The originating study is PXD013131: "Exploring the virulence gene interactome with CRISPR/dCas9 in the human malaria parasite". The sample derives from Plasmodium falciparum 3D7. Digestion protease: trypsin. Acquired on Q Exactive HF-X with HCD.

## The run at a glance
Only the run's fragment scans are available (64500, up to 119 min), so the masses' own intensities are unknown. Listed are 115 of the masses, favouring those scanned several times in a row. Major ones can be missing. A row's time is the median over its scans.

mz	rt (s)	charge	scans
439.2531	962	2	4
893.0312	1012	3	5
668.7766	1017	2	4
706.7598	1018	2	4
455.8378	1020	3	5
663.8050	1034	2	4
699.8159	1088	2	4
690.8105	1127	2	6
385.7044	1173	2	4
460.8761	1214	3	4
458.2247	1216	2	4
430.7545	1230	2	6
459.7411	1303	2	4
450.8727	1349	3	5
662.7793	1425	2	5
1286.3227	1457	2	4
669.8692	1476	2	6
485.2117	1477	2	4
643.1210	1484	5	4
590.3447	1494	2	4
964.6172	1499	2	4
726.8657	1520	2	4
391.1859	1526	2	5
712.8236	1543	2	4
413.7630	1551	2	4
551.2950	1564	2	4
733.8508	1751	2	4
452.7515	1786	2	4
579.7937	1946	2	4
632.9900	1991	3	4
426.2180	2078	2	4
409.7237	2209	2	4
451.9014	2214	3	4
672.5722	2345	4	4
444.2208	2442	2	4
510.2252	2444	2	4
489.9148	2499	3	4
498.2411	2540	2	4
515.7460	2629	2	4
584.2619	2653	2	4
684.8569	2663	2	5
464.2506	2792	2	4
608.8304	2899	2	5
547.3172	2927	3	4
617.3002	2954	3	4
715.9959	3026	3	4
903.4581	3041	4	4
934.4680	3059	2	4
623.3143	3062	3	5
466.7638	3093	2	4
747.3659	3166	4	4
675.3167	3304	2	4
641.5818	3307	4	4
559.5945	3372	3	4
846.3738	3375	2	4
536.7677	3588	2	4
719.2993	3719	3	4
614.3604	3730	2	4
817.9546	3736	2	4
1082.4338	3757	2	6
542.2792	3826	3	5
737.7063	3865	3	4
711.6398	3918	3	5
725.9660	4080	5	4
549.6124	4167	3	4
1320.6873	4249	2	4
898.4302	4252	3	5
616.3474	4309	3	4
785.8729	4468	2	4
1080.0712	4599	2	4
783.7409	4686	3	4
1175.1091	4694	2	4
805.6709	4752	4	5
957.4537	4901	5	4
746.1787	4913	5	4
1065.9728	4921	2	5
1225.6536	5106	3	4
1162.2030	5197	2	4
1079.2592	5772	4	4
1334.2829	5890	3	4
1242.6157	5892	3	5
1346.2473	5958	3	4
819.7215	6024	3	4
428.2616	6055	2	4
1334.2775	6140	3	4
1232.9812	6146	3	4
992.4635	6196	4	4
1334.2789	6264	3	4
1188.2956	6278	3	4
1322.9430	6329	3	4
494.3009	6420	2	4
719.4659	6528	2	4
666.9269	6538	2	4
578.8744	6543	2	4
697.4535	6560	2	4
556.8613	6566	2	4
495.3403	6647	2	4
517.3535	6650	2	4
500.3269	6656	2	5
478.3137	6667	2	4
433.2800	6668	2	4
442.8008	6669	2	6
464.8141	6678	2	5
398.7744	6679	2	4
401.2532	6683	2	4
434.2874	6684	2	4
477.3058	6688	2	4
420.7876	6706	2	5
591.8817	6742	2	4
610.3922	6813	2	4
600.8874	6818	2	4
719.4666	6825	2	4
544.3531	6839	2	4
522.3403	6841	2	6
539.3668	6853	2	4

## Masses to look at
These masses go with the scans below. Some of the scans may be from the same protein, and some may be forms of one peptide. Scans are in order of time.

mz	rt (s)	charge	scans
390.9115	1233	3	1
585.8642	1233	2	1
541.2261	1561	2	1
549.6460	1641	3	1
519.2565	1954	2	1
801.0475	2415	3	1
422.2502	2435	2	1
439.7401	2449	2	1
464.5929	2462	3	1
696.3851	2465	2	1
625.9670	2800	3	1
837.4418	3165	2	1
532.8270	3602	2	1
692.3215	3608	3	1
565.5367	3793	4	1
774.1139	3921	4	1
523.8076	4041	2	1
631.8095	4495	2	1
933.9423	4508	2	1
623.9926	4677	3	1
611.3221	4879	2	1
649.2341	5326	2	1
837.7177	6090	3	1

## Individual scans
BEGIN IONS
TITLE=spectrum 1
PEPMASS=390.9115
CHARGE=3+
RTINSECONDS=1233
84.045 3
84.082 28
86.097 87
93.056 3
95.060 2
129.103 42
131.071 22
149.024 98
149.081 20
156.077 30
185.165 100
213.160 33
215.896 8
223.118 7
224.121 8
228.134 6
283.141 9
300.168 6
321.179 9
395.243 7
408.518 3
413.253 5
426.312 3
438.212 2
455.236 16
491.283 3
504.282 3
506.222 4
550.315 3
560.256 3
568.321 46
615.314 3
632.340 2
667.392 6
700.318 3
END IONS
Sequence: KALILQDKNK
Probability: 0.90
Could also be: none
Peak assignments: 504.282 [y4], 632.340 [y5], 426.312 [b4], 129.103 [y1-H2O], 615.314 [y5-NH3], 84.045 [imm(Q-NH3)], 84.082 [imm(K-NH3)], 86.097 [imm(L/I)]

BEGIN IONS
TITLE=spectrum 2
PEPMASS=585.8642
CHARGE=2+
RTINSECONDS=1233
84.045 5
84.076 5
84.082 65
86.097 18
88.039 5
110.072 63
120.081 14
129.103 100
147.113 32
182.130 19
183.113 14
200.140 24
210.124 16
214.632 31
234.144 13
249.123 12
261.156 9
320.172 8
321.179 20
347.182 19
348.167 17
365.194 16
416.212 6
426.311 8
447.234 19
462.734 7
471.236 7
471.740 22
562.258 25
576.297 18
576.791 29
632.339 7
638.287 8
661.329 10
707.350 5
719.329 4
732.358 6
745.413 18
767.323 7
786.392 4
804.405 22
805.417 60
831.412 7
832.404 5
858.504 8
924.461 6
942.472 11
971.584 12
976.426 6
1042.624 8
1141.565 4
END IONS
Sequence: KALILQDKNK
Probability: 0.99
Could also be: none
Peak assignments: 147.113 [y1], 261.156 [y2], 632.339 [y5], 745.413 [y6], 858.504 [y7], 971.584 [y8], 1042.624 [y9], 200.140 [b2], 426.311 [b4], 129.103 [y1-H2O], 182.130 [b2-H2O], 183.113 [b2-NH3], 84.045 [imm(Q-NH3)], 84.082 [imm(K-NH3)], 86.097 [imm(L/I)], 88.039 [imm(D)]

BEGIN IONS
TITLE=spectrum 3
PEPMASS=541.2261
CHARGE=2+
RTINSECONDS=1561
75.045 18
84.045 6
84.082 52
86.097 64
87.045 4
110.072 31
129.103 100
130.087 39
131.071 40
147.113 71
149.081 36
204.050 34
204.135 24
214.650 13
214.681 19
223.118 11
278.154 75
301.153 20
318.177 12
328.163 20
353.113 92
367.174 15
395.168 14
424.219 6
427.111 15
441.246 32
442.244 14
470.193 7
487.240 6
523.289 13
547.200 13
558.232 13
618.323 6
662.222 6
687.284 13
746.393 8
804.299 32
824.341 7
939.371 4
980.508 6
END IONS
Sequence: AADHYMDMK
Probability: 0.99
Could also be: none
Peak assignments: 147.113 [y1], 278.154 [y2], 687.284 [y5], 824.341 [y6], 939.371 [y7], 470.193 [y7 2+], 395.168 [b4], 558.232 [b5], 804.299 [b7], 129.103 [y1-H2O], 130.087 [y1-NH3], 367.174 [a4], 547.200 [internal-DHYM], 84.082 [imm(K-NH3)], 110.072 [imm(H)]

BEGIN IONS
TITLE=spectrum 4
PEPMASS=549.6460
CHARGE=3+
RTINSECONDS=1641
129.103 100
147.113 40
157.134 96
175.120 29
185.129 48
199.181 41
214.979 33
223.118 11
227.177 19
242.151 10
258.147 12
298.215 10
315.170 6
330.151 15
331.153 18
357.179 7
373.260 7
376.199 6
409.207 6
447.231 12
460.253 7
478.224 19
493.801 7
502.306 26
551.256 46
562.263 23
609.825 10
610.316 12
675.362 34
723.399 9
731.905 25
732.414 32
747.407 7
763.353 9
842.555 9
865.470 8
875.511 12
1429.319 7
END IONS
Sequence: ALILQDKNKYNAQK
Probability: 0.90
Could also be: none
Peak assignments: 147.113 [y1], 460.253 [y4], 675.362 [y11 2+], 731.905 [y12 2+], 185.129 [b2], 298.215 [b3], 129.103 [y1-H2O], 258.147 [y2-NH3], 609.825 [y10-H2O 2+], 610.316 [y10-NH3 2+], 723.399 [y12-NH3 2+], 157.134 [a2], 357.179 [internal-LQD], 732.414 [y12 2+ iso1]

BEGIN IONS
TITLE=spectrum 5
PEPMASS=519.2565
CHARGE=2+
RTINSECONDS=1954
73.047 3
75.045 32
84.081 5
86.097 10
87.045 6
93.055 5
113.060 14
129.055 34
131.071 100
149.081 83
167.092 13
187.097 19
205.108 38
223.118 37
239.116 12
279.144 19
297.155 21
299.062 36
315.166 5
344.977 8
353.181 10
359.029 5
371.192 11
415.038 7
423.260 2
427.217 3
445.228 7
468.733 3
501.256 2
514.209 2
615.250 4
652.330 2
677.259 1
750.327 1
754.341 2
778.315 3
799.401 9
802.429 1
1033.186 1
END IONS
Sequence: THFNDYLK
Probability: 0.90
Could also be: none
Peak assignments: 423.260 [y3], 652.330 [y5], 799.401 [y6], 468.733 [y7 2+], 239.116 [b2], 615.250 [b5], 778.315 [b6], 84.081 [imm(K-NH3)], 86.097 [imm(L/I)]

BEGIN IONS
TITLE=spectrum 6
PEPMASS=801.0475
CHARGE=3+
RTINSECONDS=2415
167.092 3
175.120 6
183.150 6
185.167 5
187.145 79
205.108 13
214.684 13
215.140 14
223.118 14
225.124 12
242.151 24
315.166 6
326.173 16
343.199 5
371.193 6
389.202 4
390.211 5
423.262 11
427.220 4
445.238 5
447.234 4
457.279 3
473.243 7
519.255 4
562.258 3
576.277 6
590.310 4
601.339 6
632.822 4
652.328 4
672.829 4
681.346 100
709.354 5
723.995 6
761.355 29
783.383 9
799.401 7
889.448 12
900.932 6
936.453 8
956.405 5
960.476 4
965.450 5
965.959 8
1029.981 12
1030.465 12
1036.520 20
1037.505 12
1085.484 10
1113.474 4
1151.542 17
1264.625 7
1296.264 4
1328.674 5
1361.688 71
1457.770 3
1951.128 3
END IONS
Against scan 5, this peptide measures about 1363.62 Da heavier. Recurring here: scan 5's y3, y5 and y6.
Sequence: TLQEEDNDKYKTHFNDYLK
Probability: 0.99
Could also be: none
Peak assignments: 423.262 [y3], 652.328 [y5], 799.401 [y6], 936.453 [y7], 1037.505 [y8], 519.255 [y8 2+], 1328.674 [y10], 900.932 [y14 2+], 965.450 [y15 2+], 1029.981 [y16 2+], 215.140 [b2], 343.199 [b3], 1085.484 [y17-NH3 2+], 326.173 [b3-NH3], 187.145 [a2], 371.193 [internal-LQE], 965.959 [y15 2+ iso1]
Probable second peptide in the scan: LQPLDFKGNAEQSR, charge 2, m/z 801.92; its peaks: 175.120 [y1], 242.151 [b2], 390.211 [y3], 761.355 [y7], 889.448 [y8], 1036.520 [y9], 1151.542 [y10], 1264.625 [y11], 1361.688 [y12]

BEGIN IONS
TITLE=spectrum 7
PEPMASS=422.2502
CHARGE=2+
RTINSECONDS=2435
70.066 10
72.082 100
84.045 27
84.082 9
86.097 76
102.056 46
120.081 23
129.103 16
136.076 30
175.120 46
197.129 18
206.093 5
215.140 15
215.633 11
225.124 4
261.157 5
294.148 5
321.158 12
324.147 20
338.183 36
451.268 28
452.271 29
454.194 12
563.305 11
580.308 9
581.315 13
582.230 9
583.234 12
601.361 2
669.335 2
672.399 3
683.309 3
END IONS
Sequence: no peptide assigned

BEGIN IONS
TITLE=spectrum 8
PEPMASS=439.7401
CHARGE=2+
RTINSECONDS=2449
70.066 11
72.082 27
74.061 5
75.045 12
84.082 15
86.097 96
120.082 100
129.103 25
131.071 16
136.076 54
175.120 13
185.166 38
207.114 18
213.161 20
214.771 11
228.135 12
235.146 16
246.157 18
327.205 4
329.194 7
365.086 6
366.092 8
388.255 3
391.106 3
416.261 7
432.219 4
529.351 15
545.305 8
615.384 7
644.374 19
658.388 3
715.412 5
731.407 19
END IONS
Sequence: FSDILQR
Probability: 0.90
Could also be: none
Peak assignments: 175.120 [y1], 416.261 [y3], 529.351 [y4], 644.374 [y5], 731.407 [y6], 207.114 [a2], 86.097 [imm(L/I)], 120.082 [imm(F)]

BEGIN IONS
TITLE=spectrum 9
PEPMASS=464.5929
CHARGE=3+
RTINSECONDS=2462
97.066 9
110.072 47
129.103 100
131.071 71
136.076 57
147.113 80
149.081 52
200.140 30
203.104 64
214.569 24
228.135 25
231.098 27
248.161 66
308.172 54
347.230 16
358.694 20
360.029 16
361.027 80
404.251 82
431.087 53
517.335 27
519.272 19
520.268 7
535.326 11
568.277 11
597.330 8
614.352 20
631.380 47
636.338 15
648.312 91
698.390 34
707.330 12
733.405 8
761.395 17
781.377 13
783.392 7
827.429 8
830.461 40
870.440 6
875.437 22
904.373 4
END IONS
Sequence: GIHPNELNIGVTK
Probability: 0.99
Could also be: none
Peak assignments: 147.113 [y1], 248.161 [y2], 347.230 [y3], 404.251 [y4], 517.335 [y5], 631.380 [y6], 308.172 [b3], 519.272 [b5], 648.312 [b6], 761.395 [b7], 875.437 [b8], 129.103 [y1-H2O], 614.352 [y6-NH3], 733.405 [a7], 200.140 [internal-LN-CO], 228.135 [internal-LN], 568.277 [internal-PNELN], 110.072 [imm(H)]

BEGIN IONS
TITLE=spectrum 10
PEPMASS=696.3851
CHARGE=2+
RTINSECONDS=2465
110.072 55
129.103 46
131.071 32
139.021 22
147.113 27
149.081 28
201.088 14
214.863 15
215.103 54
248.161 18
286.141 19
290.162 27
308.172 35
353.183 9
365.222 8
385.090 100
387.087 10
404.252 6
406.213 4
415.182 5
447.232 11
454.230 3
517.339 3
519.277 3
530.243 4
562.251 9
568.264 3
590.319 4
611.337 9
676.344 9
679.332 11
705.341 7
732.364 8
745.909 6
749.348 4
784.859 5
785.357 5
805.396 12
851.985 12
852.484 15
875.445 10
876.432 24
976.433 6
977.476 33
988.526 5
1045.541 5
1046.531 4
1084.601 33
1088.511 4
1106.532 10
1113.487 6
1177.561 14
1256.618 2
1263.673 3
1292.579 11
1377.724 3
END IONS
The same neutral mass as scan 9, in a different charge state and at about the same time. The peaks in common include scan 9's b3, b5, b8, y1, y2, y4 and y5.
Sequence: GIHPNELNIGVTK
Probability: 0.99
Could also be: none
Peak assignments: 147.113 [y1], 248.161 [y2], 404.252 [y4], 517.339 [y5], 1084.601 [y10], 611.337 [y11 2+], 308.172 [b3], 519.277 [b5], 875.445 [b8], 988.526 [b9], 1045.541 [b10], 129.103 [y1-H2O], 290.162 [b3-H2O], 454.230 [internal-PNEL], 110.072 [imm(H)]

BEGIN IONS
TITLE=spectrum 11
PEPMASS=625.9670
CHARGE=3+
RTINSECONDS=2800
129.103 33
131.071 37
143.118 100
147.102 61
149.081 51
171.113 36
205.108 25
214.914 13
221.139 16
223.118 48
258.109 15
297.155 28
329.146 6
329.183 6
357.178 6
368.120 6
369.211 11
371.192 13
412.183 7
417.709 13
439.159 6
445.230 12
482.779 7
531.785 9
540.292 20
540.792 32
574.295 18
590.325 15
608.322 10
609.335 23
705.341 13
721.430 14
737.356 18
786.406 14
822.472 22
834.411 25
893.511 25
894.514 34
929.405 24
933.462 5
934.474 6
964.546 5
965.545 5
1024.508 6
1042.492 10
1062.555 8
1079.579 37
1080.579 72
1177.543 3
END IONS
Sequence: IDYVAHDDIPYANNQK
Probability: 0.90
Could also be: none
Peak assignments: 574.295 [y5], 737.356 [y6], 834.411 [y7], 417.709 [y7 2+], 1177.543 [y10], 929.405 [b8], 1042.492 [b9], 129.103 [y1-H2O]

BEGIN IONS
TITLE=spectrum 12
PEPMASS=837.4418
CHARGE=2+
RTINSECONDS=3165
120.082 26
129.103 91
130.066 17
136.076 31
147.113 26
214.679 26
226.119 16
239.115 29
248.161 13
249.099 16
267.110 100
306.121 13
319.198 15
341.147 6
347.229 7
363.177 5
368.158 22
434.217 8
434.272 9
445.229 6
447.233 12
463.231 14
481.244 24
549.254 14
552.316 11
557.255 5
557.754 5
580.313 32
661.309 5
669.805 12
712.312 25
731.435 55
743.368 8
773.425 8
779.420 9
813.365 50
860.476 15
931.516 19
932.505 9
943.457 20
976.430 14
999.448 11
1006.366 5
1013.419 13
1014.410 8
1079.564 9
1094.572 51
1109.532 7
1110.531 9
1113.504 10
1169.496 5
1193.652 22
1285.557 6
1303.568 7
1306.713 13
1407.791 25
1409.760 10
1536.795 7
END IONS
Sequence: HETLVYAEPSISSLK
Probability: 0.99
Could also be: none
Peak assignments: 147.113 [y1], 347.229 [y3], 731.435 [y7], 860.476 [y8], 931.516 [y9], 1094.572 [y10], 1193.652 [y11], 1306.713 [y12], 1407.791 [y13], 267.110 [b2], 368.158 [b3], 481.244 [b4], 580.313 [b5], 743.368 [b6], 943.457 [b8], 129.103 [y1-H2O], 249.099 [b2-H2O], 463.231 [b4-H2O], 1109.532 [b10-H2O], 239.115 [a2], 552.316 [a5], 136.076 [imm(Y)], 1110.531 [b10-H2O iso1]

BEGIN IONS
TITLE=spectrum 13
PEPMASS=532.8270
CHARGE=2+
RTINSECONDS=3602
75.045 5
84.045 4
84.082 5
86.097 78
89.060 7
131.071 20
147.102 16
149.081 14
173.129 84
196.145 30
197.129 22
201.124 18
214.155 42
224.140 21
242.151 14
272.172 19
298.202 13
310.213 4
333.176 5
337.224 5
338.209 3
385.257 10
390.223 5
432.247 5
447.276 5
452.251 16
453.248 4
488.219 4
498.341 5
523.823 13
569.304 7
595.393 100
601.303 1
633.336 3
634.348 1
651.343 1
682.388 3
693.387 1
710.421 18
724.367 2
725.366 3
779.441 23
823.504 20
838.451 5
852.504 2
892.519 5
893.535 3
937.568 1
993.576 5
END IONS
Sequence: QIIDPIIPR
Probability: 0.99
Could also be: none
Peak assignments: 272.172 [y2], 385.257 [y3], 498.341 [y4], 595.393 [y5], 298.202 [y5 2+], 710.421 [y6], 823.504 [y7], 242.151 [b2], 224.140 [b2-H2O], 337.224 [b3-H2O], 338.209 [b3-NH3], 452.251 [b4-H2O], 214.155 [a2], 523.823 [prec-H2O 2+], 84.045 [imm(Q-NH3)], 86.097 [imm(L/I)]

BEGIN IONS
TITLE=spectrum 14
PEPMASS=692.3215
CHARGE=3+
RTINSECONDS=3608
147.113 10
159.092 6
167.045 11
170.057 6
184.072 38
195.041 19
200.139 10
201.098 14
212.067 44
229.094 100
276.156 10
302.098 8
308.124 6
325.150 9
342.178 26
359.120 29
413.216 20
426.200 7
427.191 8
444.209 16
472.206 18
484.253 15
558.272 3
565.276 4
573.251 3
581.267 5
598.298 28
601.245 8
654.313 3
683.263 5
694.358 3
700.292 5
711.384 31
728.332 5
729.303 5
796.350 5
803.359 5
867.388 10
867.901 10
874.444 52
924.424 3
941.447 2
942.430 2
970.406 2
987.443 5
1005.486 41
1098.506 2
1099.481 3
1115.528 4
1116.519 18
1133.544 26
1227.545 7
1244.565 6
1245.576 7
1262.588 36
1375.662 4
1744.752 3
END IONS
Sequence: NNIGADDIEQMYLNAHEK
Probability: 0.99
Could also be: none
Peak assignments: 147.113 [y1], 276.156 [y2], 413.216 [y3], 484.253 [y4], 598.298 [y5], 711.384 [y6], 874.444 [y7], 1005.486 [y8], 1133.544 [y9], 1262.588 [y10], 1375.662 [y11], 867.388 [y15 2+], 654.313 [y17 3+], 229.094 [b2], 342.178 [b3], 700.292 [b7], 581.267 [y5-NH3], 694.358 [y6-NH3], 1115.528 [y9-H2O], 1116.519 [y9-NH3], 558.272 [y9-H2O 2+], 212.067 [b2-NH3], 325.150 [b3-NH3], 683.263 [b7-NH3], 796.350 [b8-NH3], 201.098 [a2], 302.098 [internal-ADD], 359.120 [internal-GADD]

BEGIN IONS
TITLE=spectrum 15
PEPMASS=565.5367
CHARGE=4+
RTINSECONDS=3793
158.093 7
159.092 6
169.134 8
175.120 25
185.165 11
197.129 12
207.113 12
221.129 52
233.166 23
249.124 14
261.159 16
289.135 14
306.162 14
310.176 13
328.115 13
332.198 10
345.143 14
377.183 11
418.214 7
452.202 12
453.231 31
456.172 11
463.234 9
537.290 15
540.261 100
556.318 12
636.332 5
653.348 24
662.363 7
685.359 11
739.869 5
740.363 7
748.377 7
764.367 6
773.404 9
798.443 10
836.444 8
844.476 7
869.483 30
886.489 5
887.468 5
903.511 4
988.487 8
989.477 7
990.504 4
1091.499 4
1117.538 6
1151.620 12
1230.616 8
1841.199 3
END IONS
Sequence: TFQLEGKPHIPDDQLSFMR
Probability: 0.99
Could also be: none
Peak assignments: 175.120 [y1], 306.162 [y2], 453.231 [y3], 540.261 [y4], 653.348 [y5], 249.124 [b2], 377.183 [b3], 1151.620 [b10], 739.869 [b13 2+], 158.093 [y1-NH3], 289.135 [y2-NH3], 764.367 [y6-NH3], 1091.499 [y9-NH3], 221.129 [a2], 328.115 [internal-PDD], 456.172 [internal-PDDQ], 463.234 [internal-HIPD]

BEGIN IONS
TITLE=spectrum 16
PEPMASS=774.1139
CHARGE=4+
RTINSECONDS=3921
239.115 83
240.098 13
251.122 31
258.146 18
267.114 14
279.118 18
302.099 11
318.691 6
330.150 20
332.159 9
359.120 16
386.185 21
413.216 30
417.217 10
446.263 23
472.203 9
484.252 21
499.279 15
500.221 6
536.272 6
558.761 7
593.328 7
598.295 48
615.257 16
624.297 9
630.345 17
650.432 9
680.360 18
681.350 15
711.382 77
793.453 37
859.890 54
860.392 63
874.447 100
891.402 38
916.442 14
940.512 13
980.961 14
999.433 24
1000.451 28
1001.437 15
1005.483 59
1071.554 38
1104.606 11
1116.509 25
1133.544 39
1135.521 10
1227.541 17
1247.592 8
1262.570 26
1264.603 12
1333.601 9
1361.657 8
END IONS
Relative to scan 14, this peptide measures about 1018.48 Da heavier. The peaks in common include scan 14's y3, y4, y5, y6, y7, y8 and y10. Moved by the same mass: scan 14's b2 to 1247.592 (b10 here).
Sequence: THFNDYLKNNIGADDIEQMYLNAHEK
Probability: 0.99
Could also be: none
Peak assignments: 413.216 [y3], 484.252 [y4], 598.295 [y5], 711.382 [y6], 874.447 [y7], 1005.483 [y8], 1262.570 [y10], 239.115 [b2], 386.185 [b3], 500.221 [b4], 615.257 [b5], 891.402 [b7], 1133.544 [b9], 1247.592 [b10], 624.297 [b10 2+], 859.890 [b15 2+], 916.442 [b16 2+], 980.961 [b17 2+], 258.146 [y2-H2O], 1116.509 [b9-NH3], 558.761 [b9-NH3 2+], 302.099 [internal-ADD], 359.120 [internal-GADD], 860.392 [b15 2+ iso1]

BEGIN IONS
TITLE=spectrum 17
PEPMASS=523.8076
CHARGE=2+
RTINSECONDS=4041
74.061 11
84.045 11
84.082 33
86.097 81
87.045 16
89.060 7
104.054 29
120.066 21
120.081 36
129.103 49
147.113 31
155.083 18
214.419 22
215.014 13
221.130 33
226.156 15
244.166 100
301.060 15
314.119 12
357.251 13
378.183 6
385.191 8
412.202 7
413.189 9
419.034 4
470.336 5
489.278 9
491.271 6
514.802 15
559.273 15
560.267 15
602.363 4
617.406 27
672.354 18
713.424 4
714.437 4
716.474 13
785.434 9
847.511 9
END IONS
Sequence: QAMVFLLPK
Probability: 0.99
Could also be: none
Peak assignments: 147.113 [y1], 244.166 [y2], 357.251 [y3], 470.336 [y4], 617.406 [y5], 716.474 [y6], 847.511 [y7], 129.103 [y1-H2O], 226.156 [y2-H2O], 314.119 [b3-NH3], 412.202 [b4-H2O], 413.189 [b4-NH3], 559.273 [b5-H2O], 672.354 [b6-H2O], 785.434 [b7-H2O], 514.802 [prec-H2O 2+], 491.271 [internal-MVFL], 84.045 [imm(Q-NH3)], 84.082 [imm(K-NH3)], 86.097 [imm(L/I)], 104.054 [imm(M)], 120.081 [imm(F)]

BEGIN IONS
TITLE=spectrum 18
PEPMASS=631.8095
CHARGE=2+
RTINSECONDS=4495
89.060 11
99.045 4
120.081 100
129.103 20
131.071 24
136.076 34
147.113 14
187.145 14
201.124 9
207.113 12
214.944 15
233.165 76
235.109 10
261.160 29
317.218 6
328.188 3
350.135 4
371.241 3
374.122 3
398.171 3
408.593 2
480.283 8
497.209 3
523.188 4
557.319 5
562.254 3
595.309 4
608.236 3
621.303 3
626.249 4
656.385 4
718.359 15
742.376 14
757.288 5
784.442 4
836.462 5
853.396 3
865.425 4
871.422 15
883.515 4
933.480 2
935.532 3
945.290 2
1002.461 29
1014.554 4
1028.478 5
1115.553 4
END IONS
Sequence: FLMEFDYAVK
Probability: 0.99
Could also be: none
Peak assignments: 147.113 [y1], 317.218 [y3], 480.283 [y4], 595.309 [y5], 742.376 [y6], 871.422 [y7], 1002.461 [y8], 1115.553 [y9], 261.160 [b2], 129.103 [y1-H2O], 233.165 [a2], 207.113 [internal-YA-CO], 235.109 [internal-YA], 350.135 [internal-DYA], 523.188 [internal-MEFD], 120.081 [imm(F)], 136.076 [imm(Y)]

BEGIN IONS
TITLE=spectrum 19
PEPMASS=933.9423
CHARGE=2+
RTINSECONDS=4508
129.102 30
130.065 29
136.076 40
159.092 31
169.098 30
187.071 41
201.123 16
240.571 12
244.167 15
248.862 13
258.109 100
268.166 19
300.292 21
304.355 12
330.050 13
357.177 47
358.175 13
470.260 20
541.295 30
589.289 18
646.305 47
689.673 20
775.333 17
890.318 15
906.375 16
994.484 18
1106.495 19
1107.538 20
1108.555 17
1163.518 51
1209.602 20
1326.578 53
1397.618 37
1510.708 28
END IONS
Sequence: DAAVLAYGSIMEGPDTEK
Probability: 0.99
Could also be: none
Peak assignments: 589.289 [y5], 646.305 [y6], 775.333 [y7], 906.375 [y8], 1106.495 [y10], 1163.518 [y11], 1326.578 [y12], 1397.618 [y13], 1510.708 [y14], 187.071 [b2], 258.109 [b3], 357.177 [b4], 470.260 [b5], 541.295 [b6], 129.102 [y1-H2O], 201.123 [internal-SI], 136.076 [imm(Y)]

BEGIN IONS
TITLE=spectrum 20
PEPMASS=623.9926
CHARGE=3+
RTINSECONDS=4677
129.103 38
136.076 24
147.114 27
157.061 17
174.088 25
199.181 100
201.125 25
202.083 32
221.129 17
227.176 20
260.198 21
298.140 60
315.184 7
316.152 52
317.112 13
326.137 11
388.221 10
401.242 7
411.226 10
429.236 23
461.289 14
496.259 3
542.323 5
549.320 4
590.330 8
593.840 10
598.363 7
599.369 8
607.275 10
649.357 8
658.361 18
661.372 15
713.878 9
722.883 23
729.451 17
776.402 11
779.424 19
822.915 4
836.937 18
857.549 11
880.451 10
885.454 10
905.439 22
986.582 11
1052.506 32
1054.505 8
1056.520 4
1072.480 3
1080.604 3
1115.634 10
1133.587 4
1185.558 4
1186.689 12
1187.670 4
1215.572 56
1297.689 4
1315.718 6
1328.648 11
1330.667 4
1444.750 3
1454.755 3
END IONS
Sequence: LIDSLIYFEDAEWKK
Probability: 0.99
Could also be: none
Peak assignments: 147.114 [y1], 461.289 [y3], 590.330 [y4], 661.372 [y5], 776.402 [y6], 905.439 [y7], 1052.506 [y8], 1215.572 [y9], 1328.648 [y10], 227.176 [b2], 429.236 [b4], 542.323 [b5], 129.103 [y1-H2O], 411.226 [b4-H2O], 199.181 [a2], 401.242 [a4], 298.140 [internal-IDS-H2O], 316.152 [internal-IDS], 136.076 [imm(Y)]

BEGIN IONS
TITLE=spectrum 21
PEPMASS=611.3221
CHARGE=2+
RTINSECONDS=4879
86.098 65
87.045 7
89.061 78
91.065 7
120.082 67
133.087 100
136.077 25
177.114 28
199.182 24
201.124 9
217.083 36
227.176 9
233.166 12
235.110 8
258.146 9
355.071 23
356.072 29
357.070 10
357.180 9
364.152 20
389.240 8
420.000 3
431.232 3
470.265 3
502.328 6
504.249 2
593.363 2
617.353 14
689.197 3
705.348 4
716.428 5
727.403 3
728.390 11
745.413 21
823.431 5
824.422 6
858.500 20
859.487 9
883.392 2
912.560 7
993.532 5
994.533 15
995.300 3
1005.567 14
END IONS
Sequence: TDFLQDILEK
Probability: 0.99
Could also be: none
Peak assignments: 389.240 [y3], 502.328 [y4], 617.353 [y5], 745.413 [y6], 858.500 [y7], 1005.567 [y8], 217.083 [b2], 364.152 [b3], 258.146 [y2-H2O], 727.403 [y6-H2O], 728.390 [y6-NH3], 357.180 [internal-LQD], 470.265 [internal-LQDI], 504.249 [internal-DFLQ], 86.098 [imm(L/I)], 120.082 [imm(F)]

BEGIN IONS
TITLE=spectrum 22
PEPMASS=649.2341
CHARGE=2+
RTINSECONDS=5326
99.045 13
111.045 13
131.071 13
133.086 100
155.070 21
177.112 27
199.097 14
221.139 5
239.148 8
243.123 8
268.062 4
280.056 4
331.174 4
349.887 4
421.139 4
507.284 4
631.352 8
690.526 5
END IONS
Sequence: none found

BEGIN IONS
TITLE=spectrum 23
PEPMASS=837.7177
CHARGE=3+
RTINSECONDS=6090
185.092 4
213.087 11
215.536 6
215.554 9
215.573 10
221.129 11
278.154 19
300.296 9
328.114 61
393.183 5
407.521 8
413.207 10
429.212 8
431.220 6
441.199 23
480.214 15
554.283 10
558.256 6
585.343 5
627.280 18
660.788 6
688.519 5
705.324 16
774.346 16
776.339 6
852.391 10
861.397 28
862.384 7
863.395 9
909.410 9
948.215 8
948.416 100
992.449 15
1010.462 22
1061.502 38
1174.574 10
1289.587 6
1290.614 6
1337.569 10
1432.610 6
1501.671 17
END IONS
Sequence: NGKEEFFGTPDDLISSFFSDMK
Probability: 0.99
Could also be: none
Peak assignments: 278.154 [y2], 393.183 [y3], 480.214 [y4], 627.280 [y5], 774.346 [y6], 861.397 [y7], 948.416 [y8], 1061.502 [y9], 1174.574 [y10], 1289.587 [y11], 1501.671 [y13], 429.212 [b4], 558.256 [b5], 705.324 [b6], 852.391 [b7], 909.410 [b8], 1010.462 [b9], 1337.569 [b12], 992.449 [b9-H2O], 185.092 [internal-PD-CO], 213.087 [internal-PD], 328.114 [internal-PDD], 441.199 [internal-PDDL], 554.283 [internal-PDDLI]

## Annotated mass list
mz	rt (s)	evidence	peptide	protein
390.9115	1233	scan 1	KALILQDKNK	60S ribosomal protein L5, putative (Q8ILL3)
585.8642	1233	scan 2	KALILQDKNK	60S ribosomal protein L5, putative (Q8ILL3)
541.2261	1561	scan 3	AADHYMDMK	Rhoptry-associated protein 3 (Q8I485)
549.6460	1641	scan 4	ALILQDKNKYNAQK	60S ribosomal protein L5, putative (Q8ILL3)
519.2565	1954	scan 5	THFNDYLK	60S ribosomal protein L5, putative (Q8ILL3)
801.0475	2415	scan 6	TLQEEDNDKYKTHFNDYLK	60S ribosomal protein L5, putative (Q8ILL3)
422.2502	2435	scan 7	unassigned	-
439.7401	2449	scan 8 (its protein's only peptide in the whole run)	FSDILQR	tRNA N6-adenosine threonylcarbamoyltransferase (Q9U0J7) (rests on one peptide)
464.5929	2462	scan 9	GIHPNELNIGVTK	choline-phosphate cytidylyltransferase (Q8IEE9)
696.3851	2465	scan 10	GIHPNELNIGVTK	choline-phosphate cytidylyltransferase (Q8IEE9)
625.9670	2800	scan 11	IDYVAHDDIPYANNQK	choline-phosphate cytidylyltransferase (Q8IEE9)
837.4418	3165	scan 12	HETLVYAEPSISSLK	glutamate--tRNA ligase (Q8IDK7)
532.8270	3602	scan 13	QIIDPIIPR	glutamate--tRNA ligase (Q8IDK7)
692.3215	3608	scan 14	NNIGADDIEQMYLNAHEK	60S ribosomal protein L5, putative (Q8ILL3)
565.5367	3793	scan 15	TFQLEGKPHIPDDQLSFMR	Rhoptry-associated protein 3 (Q8I485)
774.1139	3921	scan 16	THFNDYLKNNIGADDIEQMYLNAHEK	60S ribosomal protein L5, putative (Q8ILL3)
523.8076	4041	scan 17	QAMVFLLPK	Importin subunit beta, putative (Q8IAY9)
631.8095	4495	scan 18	FLMEFDYAVK	Rhoptry-associated protein 3 (Q8I485)
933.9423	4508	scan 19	DAAVLAYGSIMEGPDTEK	Importin subunit beta, putative (Q8IAY9)
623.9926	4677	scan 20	LIDSLIYFEDAEWKK	glutamate--tRNA ligase (Q8IDK7)
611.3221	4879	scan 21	TDFLQDILEK	Rhoptry-associated protein 3 (Q8I485)
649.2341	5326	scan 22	unassigned	-
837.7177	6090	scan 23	NGKEEFFGTPDDLISSFFSDMK	Rhoptry-associated protein 3 (Q8I485)

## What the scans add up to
- Scans 1, 2, 4, 5, 6, 14 and 16: 6 peptides of 60S ribosomal protein L5, putative (PF3D7_1424100, Q8ILL3). These scans cover residues 34-48 and 209-245 of its 294 residues.
- Scans 3, 15, 18, 21 and 23: 5 peptides of Rhoptry-associated protein 3 (PF3D7_0501500, Q8I485). These scans cover residues 164-173, 200-218, 281-302, 312-321 and 386-394 of its 400 residues.
- Scans 9, 10 and 11: 2 peptides of choline-phosphate cytidylyltransferase (PF3D7_1316600, Q8IEE9). These scans cover residues 119-134 and 198-210 of its 896 residues.
- Scans 12, 13 and 20: 3 peptides of glutamate--tRNA ligase (PF3D7_1349200, Q8IDK7). These scans cover residues 241-255, 612-620 and 767-781 of its 863 residues.
- Scans 17 and 19: 2 peptides of Importin subunit beta, putative (PF3D7_0815200, Q8IAY9). These scans cover residues 321-329 and 389-406 of its 877 residues.